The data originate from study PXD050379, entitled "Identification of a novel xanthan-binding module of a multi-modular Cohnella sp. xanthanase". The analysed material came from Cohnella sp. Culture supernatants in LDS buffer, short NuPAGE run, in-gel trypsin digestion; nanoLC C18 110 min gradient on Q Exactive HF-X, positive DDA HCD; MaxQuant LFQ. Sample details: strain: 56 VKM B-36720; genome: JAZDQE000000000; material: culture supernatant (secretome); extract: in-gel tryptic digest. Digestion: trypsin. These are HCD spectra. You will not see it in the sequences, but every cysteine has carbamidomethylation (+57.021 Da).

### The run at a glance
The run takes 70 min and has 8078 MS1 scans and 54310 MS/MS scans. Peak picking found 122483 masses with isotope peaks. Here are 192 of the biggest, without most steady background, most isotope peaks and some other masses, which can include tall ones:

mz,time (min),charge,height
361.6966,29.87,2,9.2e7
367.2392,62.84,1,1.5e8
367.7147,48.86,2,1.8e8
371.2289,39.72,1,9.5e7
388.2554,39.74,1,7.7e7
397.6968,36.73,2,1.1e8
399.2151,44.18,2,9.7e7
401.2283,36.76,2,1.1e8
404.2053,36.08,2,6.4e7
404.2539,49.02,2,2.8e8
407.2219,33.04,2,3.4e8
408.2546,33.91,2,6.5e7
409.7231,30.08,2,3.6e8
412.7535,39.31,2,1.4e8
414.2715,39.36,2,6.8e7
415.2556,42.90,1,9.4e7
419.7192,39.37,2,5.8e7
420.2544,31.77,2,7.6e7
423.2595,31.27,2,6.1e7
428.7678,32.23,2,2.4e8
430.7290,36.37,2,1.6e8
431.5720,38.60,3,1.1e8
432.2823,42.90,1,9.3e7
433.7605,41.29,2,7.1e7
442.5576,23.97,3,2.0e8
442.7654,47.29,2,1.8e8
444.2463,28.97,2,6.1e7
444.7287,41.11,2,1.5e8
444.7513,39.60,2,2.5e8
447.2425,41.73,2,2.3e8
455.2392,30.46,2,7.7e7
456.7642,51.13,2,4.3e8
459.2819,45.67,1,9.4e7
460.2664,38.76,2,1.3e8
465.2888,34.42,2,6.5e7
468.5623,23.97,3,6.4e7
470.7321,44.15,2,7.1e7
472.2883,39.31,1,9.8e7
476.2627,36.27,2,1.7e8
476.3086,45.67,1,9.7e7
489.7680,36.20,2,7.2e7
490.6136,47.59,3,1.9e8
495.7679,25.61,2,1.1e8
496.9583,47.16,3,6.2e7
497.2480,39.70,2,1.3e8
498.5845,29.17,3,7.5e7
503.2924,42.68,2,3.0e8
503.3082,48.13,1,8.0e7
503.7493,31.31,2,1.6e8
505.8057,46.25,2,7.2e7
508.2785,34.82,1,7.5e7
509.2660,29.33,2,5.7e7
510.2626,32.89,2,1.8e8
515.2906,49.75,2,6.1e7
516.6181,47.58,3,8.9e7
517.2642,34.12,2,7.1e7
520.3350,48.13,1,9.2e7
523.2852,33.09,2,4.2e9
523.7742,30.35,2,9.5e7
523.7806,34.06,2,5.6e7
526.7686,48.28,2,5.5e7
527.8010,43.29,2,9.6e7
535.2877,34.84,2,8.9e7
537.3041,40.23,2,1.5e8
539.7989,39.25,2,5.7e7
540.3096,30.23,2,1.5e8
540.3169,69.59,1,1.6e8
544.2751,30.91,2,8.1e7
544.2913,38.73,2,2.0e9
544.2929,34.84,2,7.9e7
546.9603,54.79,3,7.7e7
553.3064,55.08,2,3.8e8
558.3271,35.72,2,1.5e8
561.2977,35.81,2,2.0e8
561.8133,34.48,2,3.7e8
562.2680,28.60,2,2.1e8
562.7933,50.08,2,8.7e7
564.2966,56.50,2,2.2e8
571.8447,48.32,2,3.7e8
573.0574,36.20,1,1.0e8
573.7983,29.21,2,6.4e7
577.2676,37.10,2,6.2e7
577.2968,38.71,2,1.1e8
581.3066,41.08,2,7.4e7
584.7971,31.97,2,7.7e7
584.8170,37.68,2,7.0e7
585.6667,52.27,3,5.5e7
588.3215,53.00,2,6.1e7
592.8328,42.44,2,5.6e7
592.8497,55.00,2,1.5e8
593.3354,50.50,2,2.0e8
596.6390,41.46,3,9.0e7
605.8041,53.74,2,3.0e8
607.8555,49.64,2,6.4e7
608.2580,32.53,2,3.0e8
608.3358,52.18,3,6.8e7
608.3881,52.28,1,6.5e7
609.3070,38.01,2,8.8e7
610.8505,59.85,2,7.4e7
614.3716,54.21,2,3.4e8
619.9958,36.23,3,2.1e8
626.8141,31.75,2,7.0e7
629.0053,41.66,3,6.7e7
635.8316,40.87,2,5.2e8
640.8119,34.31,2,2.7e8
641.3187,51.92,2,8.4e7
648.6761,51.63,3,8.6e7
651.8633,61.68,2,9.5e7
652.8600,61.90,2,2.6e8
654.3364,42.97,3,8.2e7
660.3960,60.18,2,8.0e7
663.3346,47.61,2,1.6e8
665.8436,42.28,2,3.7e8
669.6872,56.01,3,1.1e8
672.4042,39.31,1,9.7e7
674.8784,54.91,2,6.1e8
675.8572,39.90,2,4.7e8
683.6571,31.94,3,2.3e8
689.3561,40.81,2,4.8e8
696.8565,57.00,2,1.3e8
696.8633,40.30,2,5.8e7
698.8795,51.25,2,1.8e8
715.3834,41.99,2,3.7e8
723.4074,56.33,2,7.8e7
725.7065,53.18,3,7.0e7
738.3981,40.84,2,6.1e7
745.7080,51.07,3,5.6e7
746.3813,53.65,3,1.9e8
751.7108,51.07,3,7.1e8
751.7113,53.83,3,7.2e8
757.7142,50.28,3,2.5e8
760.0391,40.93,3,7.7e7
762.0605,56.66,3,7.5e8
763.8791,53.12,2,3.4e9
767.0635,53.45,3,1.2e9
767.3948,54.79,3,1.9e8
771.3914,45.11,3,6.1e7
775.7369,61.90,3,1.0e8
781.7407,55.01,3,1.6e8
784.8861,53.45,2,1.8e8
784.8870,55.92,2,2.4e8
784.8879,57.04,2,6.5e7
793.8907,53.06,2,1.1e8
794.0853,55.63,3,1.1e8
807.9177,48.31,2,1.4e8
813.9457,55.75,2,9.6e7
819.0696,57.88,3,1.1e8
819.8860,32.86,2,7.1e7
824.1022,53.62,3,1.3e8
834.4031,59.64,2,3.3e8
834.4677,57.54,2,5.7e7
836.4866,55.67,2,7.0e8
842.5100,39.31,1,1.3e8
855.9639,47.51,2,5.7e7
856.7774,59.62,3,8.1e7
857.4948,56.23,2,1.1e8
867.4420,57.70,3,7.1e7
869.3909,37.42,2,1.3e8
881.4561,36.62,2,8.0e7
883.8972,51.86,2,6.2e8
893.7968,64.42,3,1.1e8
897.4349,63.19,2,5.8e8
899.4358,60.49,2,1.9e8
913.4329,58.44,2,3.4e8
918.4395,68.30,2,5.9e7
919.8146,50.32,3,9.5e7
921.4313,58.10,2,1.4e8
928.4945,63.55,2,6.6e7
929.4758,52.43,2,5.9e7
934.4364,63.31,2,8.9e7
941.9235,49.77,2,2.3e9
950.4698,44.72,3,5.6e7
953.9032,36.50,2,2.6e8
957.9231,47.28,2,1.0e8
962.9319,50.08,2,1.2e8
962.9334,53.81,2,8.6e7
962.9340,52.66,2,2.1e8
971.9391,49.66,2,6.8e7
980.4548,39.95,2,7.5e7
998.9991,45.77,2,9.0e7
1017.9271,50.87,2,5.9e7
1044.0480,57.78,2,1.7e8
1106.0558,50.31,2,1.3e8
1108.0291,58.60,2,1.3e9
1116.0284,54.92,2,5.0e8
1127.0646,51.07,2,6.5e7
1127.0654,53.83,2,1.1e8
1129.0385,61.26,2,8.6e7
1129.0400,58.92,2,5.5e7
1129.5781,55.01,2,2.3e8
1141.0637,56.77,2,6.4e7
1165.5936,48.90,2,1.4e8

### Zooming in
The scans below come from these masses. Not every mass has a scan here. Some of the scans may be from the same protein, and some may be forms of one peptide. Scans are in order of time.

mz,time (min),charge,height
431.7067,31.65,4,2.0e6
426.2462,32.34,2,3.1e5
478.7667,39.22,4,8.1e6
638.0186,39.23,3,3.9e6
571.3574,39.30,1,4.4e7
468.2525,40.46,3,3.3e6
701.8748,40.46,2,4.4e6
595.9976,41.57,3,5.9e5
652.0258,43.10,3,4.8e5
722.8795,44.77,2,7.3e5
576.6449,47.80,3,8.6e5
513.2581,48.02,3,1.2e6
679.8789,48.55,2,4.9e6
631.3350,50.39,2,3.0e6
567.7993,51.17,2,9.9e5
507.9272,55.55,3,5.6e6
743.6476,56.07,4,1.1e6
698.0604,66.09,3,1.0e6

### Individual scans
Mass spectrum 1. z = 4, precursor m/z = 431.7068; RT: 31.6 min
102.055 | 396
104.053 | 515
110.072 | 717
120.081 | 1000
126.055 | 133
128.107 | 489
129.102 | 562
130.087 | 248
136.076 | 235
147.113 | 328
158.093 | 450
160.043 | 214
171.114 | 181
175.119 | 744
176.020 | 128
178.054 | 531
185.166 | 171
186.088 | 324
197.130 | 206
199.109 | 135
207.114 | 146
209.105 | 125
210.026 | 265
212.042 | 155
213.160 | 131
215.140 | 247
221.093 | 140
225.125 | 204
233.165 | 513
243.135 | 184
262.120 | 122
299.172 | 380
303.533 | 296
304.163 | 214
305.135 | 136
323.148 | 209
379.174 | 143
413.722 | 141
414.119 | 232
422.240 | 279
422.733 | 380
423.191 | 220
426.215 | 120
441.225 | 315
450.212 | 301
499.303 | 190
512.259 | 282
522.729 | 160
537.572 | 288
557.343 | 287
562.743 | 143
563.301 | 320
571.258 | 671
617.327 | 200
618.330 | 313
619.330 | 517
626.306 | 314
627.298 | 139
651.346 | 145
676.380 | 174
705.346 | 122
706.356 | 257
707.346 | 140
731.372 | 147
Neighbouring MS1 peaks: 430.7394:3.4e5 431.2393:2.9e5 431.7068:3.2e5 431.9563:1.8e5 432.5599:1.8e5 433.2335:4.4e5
Assignments:
- 175.119: y1 +R
- 304.163: y2 +E
- 441.225: y3 +H
- 512.259: y4 +A
- 626.306: y5 +N
- 379.174: y6++ +M
- 522.729: y9++ +TGE
- 571.258: y10++ +P
- 537.572: y14+++
- 158.093: y1-NH3
- 305.135: y5-NH3++
- 562.743: y10-NH3++
- 233.165: a2
- 323.148: internal NAH
- 102.055: immonium E
- 104.053: immonium M
- 110.072: immonium H
- 120.081: immonium F
Likeliest peptide: LFNAHPTGEMNAHER (0.99)
Source protein: succinate dehydrogenase (sdhB, A0ABT6TBZ9, Cohnella hashimotonis)

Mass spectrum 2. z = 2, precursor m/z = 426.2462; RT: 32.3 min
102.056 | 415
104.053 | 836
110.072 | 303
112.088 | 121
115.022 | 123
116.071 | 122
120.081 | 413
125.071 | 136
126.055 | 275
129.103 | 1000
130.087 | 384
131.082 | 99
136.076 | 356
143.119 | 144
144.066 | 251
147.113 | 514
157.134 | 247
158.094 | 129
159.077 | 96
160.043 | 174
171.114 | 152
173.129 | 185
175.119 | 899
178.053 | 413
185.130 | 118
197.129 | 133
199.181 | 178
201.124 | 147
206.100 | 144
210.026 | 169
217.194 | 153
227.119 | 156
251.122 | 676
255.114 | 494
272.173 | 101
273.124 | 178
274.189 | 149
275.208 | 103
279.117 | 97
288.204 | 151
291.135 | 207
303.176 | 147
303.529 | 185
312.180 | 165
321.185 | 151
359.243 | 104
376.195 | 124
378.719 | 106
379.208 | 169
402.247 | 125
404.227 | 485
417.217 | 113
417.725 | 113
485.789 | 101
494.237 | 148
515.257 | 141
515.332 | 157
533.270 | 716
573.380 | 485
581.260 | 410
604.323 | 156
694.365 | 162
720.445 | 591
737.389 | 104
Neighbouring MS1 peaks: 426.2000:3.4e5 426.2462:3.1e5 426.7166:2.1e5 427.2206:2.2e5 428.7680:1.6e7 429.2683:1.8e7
Assignments:
- 147.113: y1 +K
- 275.208: y2 +K
- 720.445: y6
- 279.117: b2 +MF
- 129.103: y1-H2O
- 130.087: y1-NH3
- 251.122: a2
- 104.053: immonium M
- 120.081: immonium F
Likeliest peptide: MFNALKK (0.45); or none of these (0.55)
Source protein: succinate dehydrogenase (sdhB, A0ABT6TBZ9, Cohnella hashimotonis), if the peptide is right

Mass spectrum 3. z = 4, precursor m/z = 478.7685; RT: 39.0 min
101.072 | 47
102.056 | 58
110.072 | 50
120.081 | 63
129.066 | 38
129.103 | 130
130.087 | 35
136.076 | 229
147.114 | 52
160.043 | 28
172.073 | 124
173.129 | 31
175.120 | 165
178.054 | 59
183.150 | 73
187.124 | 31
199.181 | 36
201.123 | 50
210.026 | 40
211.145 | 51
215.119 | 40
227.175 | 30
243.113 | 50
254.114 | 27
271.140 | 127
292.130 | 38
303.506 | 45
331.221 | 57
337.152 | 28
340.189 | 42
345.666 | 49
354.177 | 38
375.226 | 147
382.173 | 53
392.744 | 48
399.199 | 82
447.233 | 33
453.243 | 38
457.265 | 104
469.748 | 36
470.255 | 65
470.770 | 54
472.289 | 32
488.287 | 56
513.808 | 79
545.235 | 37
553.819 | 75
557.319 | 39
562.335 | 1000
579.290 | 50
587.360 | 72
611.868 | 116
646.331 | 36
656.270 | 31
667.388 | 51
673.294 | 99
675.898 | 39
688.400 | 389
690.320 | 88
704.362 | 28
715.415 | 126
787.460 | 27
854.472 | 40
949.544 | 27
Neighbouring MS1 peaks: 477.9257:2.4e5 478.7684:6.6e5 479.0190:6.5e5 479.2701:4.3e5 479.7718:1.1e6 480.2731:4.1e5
Assignments:
- 175.120: y1 +R
- 331.221: y2 +R
- 557.319: y4 +PE
- 392.744: y6++ +VK
- 457.265: y7++ +E
- 513.808: y8++ +I
- 562.335: y9++ +P
- 375.226: y9+++
- 611.868: y10++ +V
- 675.898: y11++ +Q
- 399.199: b5
- 690.320: b7 +YQ
- 553.819: y9-NH3++
- 382.173: b5-NH3
- 545.235: b6-NH3
- 673.294: b7-NH3
- 129.103: a2
- 129.066: internal GA
- 183.150: internal PI-CO
- 211.145: internal PI
- 292.130: internal YQ
- 340.189: internal PIE
- 101.072: immonium Q
- 102.056: immonium E
- 136.076: immonium Y
Likeliest peptide: VGGANYQVPIEVKPERR (0.99)
Source protein: Small ribosomal subunit protein uS7 (rpsG, A0ABT6T9Q2, Cohnella hashimotonis)

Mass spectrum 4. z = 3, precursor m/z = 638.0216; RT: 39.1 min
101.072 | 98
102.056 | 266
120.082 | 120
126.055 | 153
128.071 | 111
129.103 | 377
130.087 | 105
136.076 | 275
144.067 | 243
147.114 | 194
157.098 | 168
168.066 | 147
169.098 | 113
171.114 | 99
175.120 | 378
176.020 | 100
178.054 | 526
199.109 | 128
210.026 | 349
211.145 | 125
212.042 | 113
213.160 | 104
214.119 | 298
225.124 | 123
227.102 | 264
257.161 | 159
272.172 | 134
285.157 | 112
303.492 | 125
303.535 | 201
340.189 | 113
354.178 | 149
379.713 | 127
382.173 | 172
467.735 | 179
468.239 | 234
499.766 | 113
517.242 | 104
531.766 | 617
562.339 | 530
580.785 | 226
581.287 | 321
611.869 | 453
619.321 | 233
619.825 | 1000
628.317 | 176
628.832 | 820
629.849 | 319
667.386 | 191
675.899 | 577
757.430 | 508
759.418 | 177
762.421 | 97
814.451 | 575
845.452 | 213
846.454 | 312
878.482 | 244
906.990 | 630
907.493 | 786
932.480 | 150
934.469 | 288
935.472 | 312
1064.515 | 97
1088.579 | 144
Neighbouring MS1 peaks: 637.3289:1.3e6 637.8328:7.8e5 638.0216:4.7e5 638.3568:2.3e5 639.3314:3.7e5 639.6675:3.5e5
Same neutral mass as scan 3, at another charge and at about the same time. Recurring here: that scan's y1, y9++, y10++ and y11++.
Assignments:
- 175.120: y1 +R
- 562.339: y9++
- 611.869: y10++ +V
- 675.899: y11++ +Q
- 757.430: y12++ +Y
- 814.451: y13++ +N
- 878.482: y15++ +GA
- 906.990: y16++ +G
- 157.098: b2 +VG
- 214.119: b3 +G
- 285.157: b4 +A
- 667.386: y11-NH3++
- 382.173: b5-NH3
- 129.103: a2
- 257.161: a4
- 340.189: internal PIE
- 101.072: immonium Q
- 102.056: immonium E
- 136.076: immonium Y
- 907.493: y16++ isotope
Likeliest peptide: VGGANYQVPIEVKPERR (0.99)
Source protein: Small ribosomal subunit protein uS7 (rpsG, A0ABT6T9Q2, Cohnella hashimotonis)

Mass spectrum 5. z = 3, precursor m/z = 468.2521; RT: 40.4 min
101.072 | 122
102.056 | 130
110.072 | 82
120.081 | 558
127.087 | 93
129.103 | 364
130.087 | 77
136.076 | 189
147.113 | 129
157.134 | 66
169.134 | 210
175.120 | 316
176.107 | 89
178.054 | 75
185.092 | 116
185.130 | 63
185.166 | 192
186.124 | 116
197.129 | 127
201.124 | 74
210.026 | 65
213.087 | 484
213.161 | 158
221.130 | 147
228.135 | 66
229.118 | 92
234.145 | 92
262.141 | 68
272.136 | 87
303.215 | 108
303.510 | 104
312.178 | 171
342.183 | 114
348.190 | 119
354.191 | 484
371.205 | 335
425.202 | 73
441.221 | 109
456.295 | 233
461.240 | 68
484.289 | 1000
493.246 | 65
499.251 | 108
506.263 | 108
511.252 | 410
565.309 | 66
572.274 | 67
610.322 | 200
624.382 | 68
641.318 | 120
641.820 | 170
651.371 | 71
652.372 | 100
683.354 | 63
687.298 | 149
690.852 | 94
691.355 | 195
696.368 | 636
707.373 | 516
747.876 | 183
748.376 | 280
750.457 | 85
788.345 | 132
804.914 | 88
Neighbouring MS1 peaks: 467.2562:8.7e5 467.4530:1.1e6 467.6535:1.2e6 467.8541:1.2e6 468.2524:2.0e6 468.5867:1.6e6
Assignments:
- 147.113: y1 +K
- 234.145: y2 +S
- 348.190: y3 +N
- 511.252: y4 +Y
- 610.322: y5 +V
- 707.373: y6 +P
- 354.191: y6++
- 272.136: b2 +RD
- 371.205: b3 +V
- 484.289: b4 +L
- 696.368: b6 +PD
- 129.103: y1-H2O
- 130.087: y1-NH3
- 493.246: y4-H2O
- 456.295: a4
- 136.076: immonium Y
Likeliest peptide: RDVLPDPVYNSK (0.99)
Source protein: Small ribosomal subunit protein uS7 (rpsG, A0ABT6T9Q2, Cohnella hashimotonis)
Apparently also in the isolation window: FTDFYDK/2 at m/z 468.21, with y2 262.141, y3 425.202, y4 572.274, y5 687.298, y6 788.345

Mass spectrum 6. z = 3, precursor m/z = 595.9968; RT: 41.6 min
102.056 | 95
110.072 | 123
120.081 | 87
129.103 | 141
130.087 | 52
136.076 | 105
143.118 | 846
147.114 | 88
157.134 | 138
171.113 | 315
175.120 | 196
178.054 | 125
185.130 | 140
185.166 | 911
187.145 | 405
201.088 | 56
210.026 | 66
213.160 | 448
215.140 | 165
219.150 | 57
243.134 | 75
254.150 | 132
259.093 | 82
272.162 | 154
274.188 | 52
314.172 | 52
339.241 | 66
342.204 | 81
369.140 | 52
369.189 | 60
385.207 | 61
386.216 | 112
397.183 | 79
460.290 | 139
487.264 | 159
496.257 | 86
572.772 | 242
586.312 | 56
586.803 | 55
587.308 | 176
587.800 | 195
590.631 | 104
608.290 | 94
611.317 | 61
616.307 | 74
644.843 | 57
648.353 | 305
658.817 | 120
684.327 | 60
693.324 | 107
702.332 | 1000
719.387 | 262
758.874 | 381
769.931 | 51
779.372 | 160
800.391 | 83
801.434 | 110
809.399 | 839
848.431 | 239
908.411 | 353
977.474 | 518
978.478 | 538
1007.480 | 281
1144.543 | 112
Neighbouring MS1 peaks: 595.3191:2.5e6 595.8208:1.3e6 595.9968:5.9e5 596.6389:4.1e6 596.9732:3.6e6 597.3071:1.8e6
Assignments:
- 147.114: y1 +K
- 801.434: y16++
- 185.130: b2 +LA
- 385.207: b4 +AE
- 129.103: y1-H2O
- 130.087: y1-NH3
- 157.134: a2
- 102.056: immonium E
Likeliest peptide: LAAEILDASNNTGAAVKK (0.60); or none of these (0.40)
Source protein: Small ribosomal subunit protein uS7 (rpsG, A0ABT6T9Q2, Cohnella hashimotonis), if the peptide is right
Apparently also in the isolation window: GITISTAHVEYETPNR/3 at m/z 596.64, with b2 171.113, y1 175.120, b3 272.162, y3 386.216, y4 487.264, y5 616.307, y6 779.372, y7 908.411, y8 1007.480, y9 1144.543

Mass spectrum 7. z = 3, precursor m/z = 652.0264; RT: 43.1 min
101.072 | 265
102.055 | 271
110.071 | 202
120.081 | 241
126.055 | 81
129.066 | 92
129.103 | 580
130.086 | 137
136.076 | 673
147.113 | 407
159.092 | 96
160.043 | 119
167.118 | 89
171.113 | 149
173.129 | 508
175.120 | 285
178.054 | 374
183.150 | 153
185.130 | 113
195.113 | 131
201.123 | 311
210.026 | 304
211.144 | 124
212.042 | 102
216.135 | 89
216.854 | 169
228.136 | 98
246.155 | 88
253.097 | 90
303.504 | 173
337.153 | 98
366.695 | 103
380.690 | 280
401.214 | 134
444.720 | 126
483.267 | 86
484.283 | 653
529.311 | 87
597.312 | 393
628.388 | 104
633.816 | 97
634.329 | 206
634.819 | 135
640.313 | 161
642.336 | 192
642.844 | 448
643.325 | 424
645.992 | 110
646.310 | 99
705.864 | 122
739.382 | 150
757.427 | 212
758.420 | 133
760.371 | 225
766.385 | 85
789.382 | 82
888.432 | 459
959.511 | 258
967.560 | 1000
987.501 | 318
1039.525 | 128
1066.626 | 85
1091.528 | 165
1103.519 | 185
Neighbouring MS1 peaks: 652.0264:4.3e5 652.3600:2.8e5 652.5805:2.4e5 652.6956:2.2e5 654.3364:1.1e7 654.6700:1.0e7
Assignments:
- 175.120: y1 +R
- 401.214: y3 +PE
- 529.311: y4 +K
- 757.427: y6 +EV
- 967.560: y8 +PI
- 484.283: y8++
- 1066.626: y9 +V
- 483.267: b5
- 597.312: b6 +N
- 760.371: b7 +Y
- 380.690: b7++
- 888.432: b8 +Q
- 444.720: b8++
- 987.501: b9 +V
- 959.511: a9
- 101.072: immonium Q
- 102.055: immonium E
- 136.076: immonium Y
Likeliest peptide: [+42.0106]-RVGGANYQVPIEVKPER (0.65); or none of these (0.35)
Source protein: Small ribosomal subunit protein uS7 (rpsG, A0ABT6T9Q2, Cohnella hashimotonis), if the peptide is right

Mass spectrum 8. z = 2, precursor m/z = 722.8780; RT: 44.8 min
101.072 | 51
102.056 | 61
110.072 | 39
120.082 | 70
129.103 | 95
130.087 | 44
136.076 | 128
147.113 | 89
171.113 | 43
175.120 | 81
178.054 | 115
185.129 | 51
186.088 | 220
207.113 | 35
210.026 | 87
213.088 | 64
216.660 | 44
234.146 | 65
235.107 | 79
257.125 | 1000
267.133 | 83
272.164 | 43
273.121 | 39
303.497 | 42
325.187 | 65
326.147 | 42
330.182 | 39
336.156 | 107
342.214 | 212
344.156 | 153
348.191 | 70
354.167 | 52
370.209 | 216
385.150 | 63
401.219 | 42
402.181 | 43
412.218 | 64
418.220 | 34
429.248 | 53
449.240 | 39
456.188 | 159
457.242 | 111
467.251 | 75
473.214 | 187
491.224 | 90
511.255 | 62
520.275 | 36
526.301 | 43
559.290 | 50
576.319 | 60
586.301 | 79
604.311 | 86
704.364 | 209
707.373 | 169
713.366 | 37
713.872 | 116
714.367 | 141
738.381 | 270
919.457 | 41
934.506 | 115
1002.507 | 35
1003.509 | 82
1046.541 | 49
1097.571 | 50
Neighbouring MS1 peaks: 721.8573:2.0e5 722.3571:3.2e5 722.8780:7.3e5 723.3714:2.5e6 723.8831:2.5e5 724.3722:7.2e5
Compared with scan 5, the neutral mass is about 42.01 Da heavier. Shared peaks include scan 5's y1, y2, y3, y4 and y6. Moved by the same mass: that scan's b4 to 526.301, b6 to 738.381.
Assignments:
- 147.113: y1 +K
- 234.146: y2 +S
- 348.191: y3 +N
- 511.255: y4 +Y
- 707.373: y6 +PV
- 919.457: y8 +PD
- 526.301: b4
- 738.381: b6 +PD
- 418.220: b7++ +P
- 934.506: b8 +V
- 1097.571: b9 +Y
- 129.103: y1-H2O
- 130.087: y1-NH3
- 330.182: y3-H2O
- 713.872: p-H2O++
- 714.367: p-NH3++
- 136.076: immonium Y
Likeliest peptide: [+42.0106]-RDVLPDPVYNSK (0.70); or none of these (0.30)
Source protein: Small ribosomal subunit protein uS7 (rpsG, A0ABT6T9Q2, Cohnella hashimotonis), if the peptide is right

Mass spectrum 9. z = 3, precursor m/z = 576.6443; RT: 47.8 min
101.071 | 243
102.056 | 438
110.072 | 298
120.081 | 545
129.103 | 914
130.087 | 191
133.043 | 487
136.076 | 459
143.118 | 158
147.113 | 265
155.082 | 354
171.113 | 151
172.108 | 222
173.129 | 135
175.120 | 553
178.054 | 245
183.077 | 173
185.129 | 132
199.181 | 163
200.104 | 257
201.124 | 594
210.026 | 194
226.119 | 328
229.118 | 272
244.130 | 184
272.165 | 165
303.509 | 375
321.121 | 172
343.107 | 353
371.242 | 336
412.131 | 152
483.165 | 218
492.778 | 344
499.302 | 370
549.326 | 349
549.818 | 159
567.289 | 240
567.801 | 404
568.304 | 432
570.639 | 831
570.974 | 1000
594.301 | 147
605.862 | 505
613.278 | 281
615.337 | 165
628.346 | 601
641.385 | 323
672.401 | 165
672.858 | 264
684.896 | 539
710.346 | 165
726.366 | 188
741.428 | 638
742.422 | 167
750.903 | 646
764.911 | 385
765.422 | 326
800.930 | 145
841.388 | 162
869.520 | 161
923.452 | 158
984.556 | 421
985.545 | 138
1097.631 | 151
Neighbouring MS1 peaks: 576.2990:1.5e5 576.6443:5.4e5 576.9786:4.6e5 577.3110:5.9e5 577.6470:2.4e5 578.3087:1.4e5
Assignments:
- 175.120: y1 +R
- 371.242: y3 +PV
- 499.302: y4 +Q
- 628.346: y5 +E
- 741.428: y6 +L
- 869.520: y7 +K
- 984.556: y8 +D
- 492.778: y8++
- 1097.631: y9 +I
- 549.326: y9++
- 605.862: y10++ +L
- 641.385: y11++ +A
- 684.896: y12++ +S
- 764.911: y13++ +C
- 200.104: b2 +QA
- 183.077: b2-NH3
- 343.107: b3-NH3
- 613.278: b6-H2O
- 726.366: b7-H2O
- 841.388: b8-H2O
- 101.071: a1
- 172.108: a2
- 570.639: p-H2O+++
- 570.974: p-NH3+++
- 185.129: internal AL
- 201.124: internal ID-CO
- 226.119: internal QP
- 229.118: internal ID
- 244.130: internal DK
- 102.056: immonium E
- 133.043: immonium C(cam)
Likeliest peptide: QACSALIDKLEQPVR (0.99)
Source protein: succinate dehydrogenase (sdhB, A0ABT6TBZ9, Cohnella hashimotonis)

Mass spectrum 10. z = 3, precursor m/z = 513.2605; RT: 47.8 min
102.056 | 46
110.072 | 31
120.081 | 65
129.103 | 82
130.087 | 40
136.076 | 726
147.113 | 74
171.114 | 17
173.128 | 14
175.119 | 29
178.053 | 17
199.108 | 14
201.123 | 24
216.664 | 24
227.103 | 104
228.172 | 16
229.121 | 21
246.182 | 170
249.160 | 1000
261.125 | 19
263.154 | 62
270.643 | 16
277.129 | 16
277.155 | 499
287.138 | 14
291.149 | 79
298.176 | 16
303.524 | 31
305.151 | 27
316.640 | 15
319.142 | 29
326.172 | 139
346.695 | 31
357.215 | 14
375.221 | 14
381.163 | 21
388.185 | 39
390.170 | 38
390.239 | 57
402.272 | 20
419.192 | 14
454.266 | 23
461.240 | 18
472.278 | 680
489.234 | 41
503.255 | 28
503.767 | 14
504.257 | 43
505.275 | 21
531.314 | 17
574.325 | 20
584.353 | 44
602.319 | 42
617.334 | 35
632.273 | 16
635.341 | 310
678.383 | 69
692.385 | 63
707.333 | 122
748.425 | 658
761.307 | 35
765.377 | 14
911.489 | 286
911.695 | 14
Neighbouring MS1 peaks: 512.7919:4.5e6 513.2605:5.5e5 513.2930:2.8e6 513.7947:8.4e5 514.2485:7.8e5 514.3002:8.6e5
Assignments:
- 147.113: y1 +K
- 402.272: y4 +AAI
- 531.314: y5 +E
- 678.383: y6 +F
- 388.185: b4
- 632.273: b6 +PM[+15.9949]
- 316.640: b6++
- 381.163: b7++ +E
- 129.103: y1-H2O
- 130.087: y1-NH3
- 102.056: immonium E
- 120.081: immonium F
Likeliest peptide: SGKDPM[+15.9949]EVFEAAIK (0.90)
Source protein: Small ribosomal subunit protein uS7 (rpsG, A0ABT6T9Q2, Cohnella hashimotonis)

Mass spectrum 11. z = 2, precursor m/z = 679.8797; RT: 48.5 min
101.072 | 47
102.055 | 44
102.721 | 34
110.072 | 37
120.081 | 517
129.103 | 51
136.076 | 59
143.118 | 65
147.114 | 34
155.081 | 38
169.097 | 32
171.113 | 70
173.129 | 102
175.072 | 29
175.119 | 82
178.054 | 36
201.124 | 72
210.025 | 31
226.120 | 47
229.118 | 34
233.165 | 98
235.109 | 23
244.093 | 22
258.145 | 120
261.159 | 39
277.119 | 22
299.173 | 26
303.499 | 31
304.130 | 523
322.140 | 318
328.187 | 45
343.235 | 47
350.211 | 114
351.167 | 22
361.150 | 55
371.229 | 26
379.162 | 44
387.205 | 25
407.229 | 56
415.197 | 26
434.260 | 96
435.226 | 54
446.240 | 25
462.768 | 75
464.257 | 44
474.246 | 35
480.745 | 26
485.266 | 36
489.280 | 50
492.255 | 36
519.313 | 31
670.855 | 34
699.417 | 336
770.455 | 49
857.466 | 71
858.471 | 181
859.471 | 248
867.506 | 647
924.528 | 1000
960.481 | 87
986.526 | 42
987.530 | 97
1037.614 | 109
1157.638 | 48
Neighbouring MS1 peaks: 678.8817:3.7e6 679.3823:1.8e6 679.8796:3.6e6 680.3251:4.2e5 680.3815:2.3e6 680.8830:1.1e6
Assignments:
- 175.119: y1 +R
- 489.280: y4 +SQV
- 699.417: y6 +PI
- 350.211: y6++
- 770.455: y7 +A
- 867.506: y8 +P
- 434.260: y8++
- 924.528: y9 +G
- 462.768: y9++
- 1037.614: y10 +I
- 519.313: y10++
- 175.072: b2 +SS
- 322.140: b3 +F
- 435.226: b4 +I
- 304.130: b3-H2O
- 407.229: a4
- 143.118: internal IG-CO
- 155.081: internal GP
- 169.097: internal PA
- 171.113: internal IG
- 173.129: internal IS-CO
- 201.124: internal IS
- 226.120: internal GPA
- 233.165: internal FI-CO
- 235.109: internal SF
- 261.159: internal FI
- 101.072: immonium Q
- 120.081: immonium F
Likeliest peptide: SSFIGPAPISQVR (0.99)
Source protein: succinate dehydrogenase (sdhB, A0ABT6TBZ9, Cohnella hashimotonis)

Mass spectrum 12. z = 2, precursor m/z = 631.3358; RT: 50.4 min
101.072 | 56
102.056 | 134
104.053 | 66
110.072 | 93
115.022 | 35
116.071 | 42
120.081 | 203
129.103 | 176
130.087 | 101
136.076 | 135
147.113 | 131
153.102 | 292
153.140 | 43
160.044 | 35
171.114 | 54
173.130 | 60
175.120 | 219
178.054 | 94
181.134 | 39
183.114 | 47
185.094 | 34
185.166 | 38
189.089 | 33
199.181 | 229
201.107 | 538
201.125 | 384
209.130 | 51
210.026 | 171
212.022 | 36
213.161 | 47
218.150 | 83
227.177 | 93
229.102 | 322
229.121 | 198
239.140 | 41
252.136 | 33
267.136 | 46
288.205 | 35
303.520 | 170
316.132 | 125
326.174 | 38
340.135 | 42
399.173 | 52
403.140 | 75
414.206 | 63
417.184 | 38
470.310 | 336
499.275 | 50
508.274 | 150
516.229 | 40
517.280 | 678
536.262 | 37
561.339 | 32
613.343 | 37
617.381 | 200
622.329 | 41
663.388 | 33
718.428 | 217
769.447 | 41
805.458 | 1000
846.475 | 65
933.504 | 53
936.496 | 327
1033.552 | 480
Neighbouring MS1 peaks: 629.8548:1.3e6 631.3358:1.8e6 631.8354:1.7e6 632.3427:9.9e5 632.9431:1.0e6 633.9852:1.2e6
Assignments:
- 175.120: y1 +R
- 470.310: y4 +PVV
- 617.381: y5 +F
- 718.428: y6 +T
- 805.458: y7 +S
- 936.496: y8 +M
- 1033.552: y9 +P
- 517.280: y9++
- 229.121: b2 +VE
- 326.174: b3 +P
- 508.274: y9-H2O++
- 201.125: a2
- 622.329: p-H2O++
- 189.089: internal ST
- 201.107: internal PM-CO
- 229.102: internal PM
- 316.132: internal PMS
- 417.184: internal PMST
- 102.056: immonium E
- 104.053: immonium M
- 120.081: immonium F
Likeliest peptide: VEPMSTFPVVR (0.99)
Source protein: succinate dehydrogenase (sdhB, A0ABT6TBZ9, Cohnella hashimotonis)

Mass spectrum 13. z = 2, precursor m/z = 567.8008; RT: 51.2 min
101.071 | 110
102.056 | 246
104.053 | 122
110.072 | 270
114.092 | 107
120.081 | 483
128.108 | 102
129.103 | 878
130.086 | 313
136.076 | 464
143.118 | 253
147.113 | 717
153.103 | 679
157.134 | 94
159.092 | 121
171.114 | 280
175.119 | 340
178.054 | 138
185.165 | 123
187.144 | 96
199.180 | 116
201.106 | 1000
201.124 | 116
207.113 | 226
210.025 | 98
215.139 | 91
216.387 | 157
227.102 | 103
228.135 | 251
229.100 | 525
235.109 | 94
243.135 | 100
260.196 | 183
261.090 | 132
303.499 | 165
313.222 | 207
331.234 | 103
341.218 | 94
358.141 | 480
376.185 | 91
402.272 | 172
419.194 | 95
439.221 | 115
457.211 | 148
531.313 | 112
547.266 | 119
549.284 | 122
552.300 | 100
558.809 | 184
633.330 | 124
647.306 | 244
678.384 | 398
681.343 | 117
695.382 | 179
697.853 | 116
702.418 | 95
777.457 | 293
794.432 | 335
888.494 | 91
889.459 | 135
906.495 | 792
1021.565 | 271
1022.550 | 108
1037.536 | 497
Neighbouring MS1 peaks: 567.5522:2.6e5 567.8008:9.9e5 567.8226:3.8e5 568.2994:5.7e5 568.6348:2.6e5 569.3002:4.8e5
Relative to scan 10, this peptide measures about 403.17 Da lighter. The peaks in common include that scan's y1, y4, y5 and y6. Shifted by that mass: scan 10's b6 to 229.100 (b2 here).
Assignments:
- 147.113: y1 +K
- 260.196: y2 +I
- 331.234: y3 +A
- 402.272: y4 +A
- 531.313: y5 +E
- 678.384: y6 +F
- 777.457: y7 +V
- 906.495: y8 +E
- 1037.536: y9 +M
- 229.100: b2 +PM
- 358.141: b3 +E
- 457.211: b4 +V
- 129.103: y1-H2O
- 130.086: y1-NH3
- 313.222: y3-H2O
- 888.494: y8-H2O
- 889.459: y8-NH3
- 201.106: a2
- 261.090: internal ME
- 376.185: internal EVF
- 419.194: internal FEAA
- 102.056: immonium E
- 104.053: immonium M
- 120.081: immonium F
Likeliest peptide: PMEVFEAAIK (0.99)
Source protein: Small ribosomal subunit protein uS7 (rpsG, A0ABT6T9Q2, Cohnella hashimotonis)

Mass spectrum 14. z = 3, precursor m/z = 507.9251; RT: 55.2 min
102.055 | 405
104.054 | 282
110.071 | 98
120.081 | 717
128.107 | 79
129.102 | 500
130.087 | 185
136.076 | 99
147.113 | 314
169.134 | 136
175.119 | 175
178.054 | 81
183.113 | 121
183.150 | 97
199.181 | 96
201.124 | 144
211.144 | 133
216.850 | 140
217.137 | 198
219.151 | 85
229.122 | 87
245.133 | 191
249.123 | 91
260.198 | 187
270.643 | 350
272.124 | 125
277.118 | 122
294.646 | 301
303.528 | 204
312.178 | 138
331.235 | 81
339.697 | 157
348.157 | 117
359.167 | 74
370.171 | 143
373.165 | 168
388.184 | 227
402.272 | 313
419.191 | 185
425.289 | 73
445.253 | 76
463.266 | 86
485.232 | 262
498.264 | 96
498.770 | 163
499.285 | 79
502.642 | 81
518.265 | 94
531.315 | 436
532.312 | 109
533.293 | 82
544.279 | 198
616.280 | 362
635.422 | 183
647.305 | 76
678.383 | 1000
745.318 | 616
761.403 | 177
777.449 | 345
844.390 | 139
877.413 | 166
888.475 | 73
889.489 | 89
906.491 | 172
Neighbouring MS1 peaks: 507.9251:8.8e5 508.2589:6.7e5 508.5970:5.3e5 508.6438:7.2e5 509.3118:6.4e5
Relative to scan 10, the neutral mass is about 16.01 Da lighter. Shared peaks include scan 10's b4, y1, y4, y5 and y6. Shifted by that mass, divided by the ion's charge: scan 10's b6 to 616.280, b7++ to 373.165.
Assignments:
- 147.113: y1 +K
- 260.198: y2 +I
- 331.235: y3 +A
- 402.272: y4 +A
- 531.315: y5 +E
- 678.383: y6 +F
- 339.697: y6++
- 777.449: y7 +V
- 906.491: y8 +E
- 388.184: b4
- 485.232: b5 +P
- 616.280: b6 +M
- 745.318: b7 +E
- 373.165: b7++
- 844.390: b8 +V
- 129.102: y1-H2O
- 130.087: y1-NH3
- 370.171: b4-H2O
- 249.123: internal FE-CO
- 272.124: internal EAA
- 277.118: internal FE
- 348.157: internal FEA
- 419.191: internal FEAA
- 102.055: immonium E
- 104.054: immonium M
- 120.081: immonium F
Likeliest peptide: SGKDPMEVFEAAIK (0.99)
Source protein: Small ribosomal subunit protein uS7 (rpsG, A0ABT6T9Q2, Cohnella hashimotonis)

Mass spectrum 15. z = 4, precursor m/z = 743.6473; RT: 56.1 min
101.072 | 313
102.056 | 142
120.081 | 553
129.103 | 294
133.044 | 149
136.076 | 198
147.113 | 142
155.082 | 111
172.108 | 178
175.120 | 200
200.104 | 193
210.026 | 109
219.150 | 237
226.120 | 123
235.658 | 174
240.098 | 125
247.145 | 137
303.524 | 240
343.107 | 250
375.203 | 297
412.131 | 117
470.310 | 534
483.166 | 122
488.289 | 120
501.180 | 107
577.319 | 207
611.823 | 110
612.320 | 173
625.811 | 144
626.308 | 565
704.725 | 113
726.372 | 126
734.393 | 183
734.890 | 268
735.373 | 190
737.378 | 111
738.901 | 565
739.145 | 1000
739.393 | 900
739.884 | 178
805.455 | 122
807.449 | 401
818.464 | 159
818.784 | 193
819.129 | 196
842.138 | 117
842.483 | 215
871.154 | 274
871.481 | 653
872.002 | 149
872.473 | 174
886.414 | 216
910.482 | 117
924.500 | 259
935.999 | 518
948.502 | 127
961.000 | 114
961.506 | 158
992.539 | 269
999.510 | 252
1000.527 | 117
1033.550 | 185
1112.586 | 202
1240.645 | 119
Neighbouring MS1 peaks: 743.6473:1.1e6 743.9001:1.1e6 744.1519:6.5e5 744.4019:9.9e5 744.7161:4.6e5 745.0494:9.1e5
Assignments:
- 175.120: y1 +R
- 470.310: y4 +PVV
- 235.658: y4++
- 805.455: y7 +STF
- 1033.550: y9 +PM
- 807.449: y14++
- 871.481: y15++ +Q
- 935.999: y16++ +E
- 992.539: y17++ +L
- 704.725: y18+++ +K
- 818.464: y21+++ +LID
- 842.138: y22+++ +A
- 871.154: y23+++ +S
- 924.500: y24+++ +C
- 200.104: b2 +QA
- 343.107: b3-NH3
- 501.180: b5-NH3
- 726.372: b7-H2O
- 961.000: b17-NH3++
- 101.072: a1
- 172.108: a2
- 738.901: p-H2O++++
- 739.145: p-NH3++++
- 226.120: internal QP
- 102.056: immonium E
- 120.081: immonium F
- 133.044: immonium C(cam)
- 739.393: p-NH3++++ isotope
- 961.506: b17-NH3++ isotope
Likeliest peptide: QACSALIDKLEQPVRVEPMSTFPVVR picked at isotope +1 (0.98)
Source protein: succinate dehydrogenase (sdhB, A0ABT6TBZ9, Cohnella hashimotonis)

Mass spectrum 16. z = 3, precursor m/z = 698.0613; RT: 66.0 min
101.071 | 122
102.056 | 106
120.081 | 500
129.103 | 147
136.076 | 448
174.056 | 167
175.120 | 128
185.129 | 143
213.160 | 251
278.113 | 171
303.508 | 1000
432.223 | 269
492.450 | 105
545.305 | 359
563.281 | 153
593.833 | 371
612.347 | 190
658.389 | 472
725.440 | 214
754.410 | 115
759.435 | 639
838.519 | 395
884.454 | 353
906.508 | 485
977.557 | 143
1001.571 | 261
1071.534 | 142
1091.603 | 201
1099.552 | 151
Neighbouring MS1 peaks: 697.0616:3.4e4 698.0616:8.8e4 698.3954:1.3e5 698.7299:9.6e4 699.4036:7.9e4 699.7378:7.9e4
Assignments:
- 175.120: y1 +R
- 432.223: y3 +QE
- 545.305: y4 +I
- 658.389: y5 +L
- 759.435: y6 +T
- 906.508: y7 +F
- 977.557: y8 +A
- 1091.603: y9 +N
- 612.347: b6
- 725.440: b7 +L
- 838.519: b8 +L
- 1001.571: b9 +Y
- 593.833: b11++ +NA
- 278.113: internal YN
- 101.071: immonium Q
- 102.056: immonium E
- 120.081: immonium F
- 136.076: immonium Y
Likeliest peptide: KGVAQQLLYNAFTLIQER (0.99)
Source protein: Small ribosomal subunit protein uS7 (rpsG, A0ABT6T9Q2, Cohnella hashimotonis)

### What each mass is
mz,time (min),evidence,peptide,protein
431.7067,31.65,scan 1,LFNAHPTGEMNAHER,sdhB
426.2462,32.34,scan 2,MFNALKK (only a guess),"sdhB, if the peptide is right"
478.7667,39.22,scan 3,VGGANYQVPIEVKPERR,rpsG
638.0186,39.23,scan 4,VGGANYQVPIEVKPERR,rpsG
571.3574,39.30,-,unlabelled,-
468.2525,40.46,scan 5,RDVLPDPVYNSK,rpsG
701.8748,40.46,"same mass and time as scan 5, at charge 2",RDVLPDPVYNSK,rpsG
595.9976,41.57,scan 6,LAAEILDASNNTGAAVKK (uncertain),"rpsG, if the peptide is right"
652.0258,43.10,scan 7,[+42.0106]-RVGGANYQVPIEVKPER (uncertain),"rpsG, if the peptide is right"
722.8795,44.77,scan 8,[+42.0106]-RDVLPDPVYNSK (uncertain),"rpsG, if the peptide is right"
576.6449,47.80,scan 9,QACSALIDKLEQPVR,sdhB
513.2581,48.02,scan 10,SGKDPM[+15.9949]EVFEAAIK,rpsG
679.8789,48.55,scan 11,SSFIGPAPISQVR,sdhB
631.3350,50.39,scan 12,VEPMSTFPVVR,sdhB
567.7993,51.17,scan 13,PMEVFEAAIK,rpsG
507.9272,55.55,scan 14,SGKDPMEVFEAAIK,rpsG
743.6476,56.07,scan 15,QACSALIDKLEQPVRVEPMSTFPVVR picked at isotope +1,sdhB
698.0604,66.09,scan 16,KGVAQQLLYNAFTLIQER,rpsG

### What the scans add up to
- Scans 1, 9, 11, 12 and 15: 5 peptides of succinate dehydrogenase (sdhB, A0ABT6TBZ9, Cohnella hashimotonis). These scans cover residues 88-113 and 178-205 of its 257 residues. Scan 2 may belong here too.
- Scans 3, 4, 5, 10, 13, 14 and 16: 5 peptides of Small ribosomal subunit protein uS7 (rpsG, A0ABT6T9Q2, Cohnella hashimotonis). These scans cover residues 10-21, 36-67 and 80-96 of its 156 residues. Scans 6, 7 and 8 may belong here too.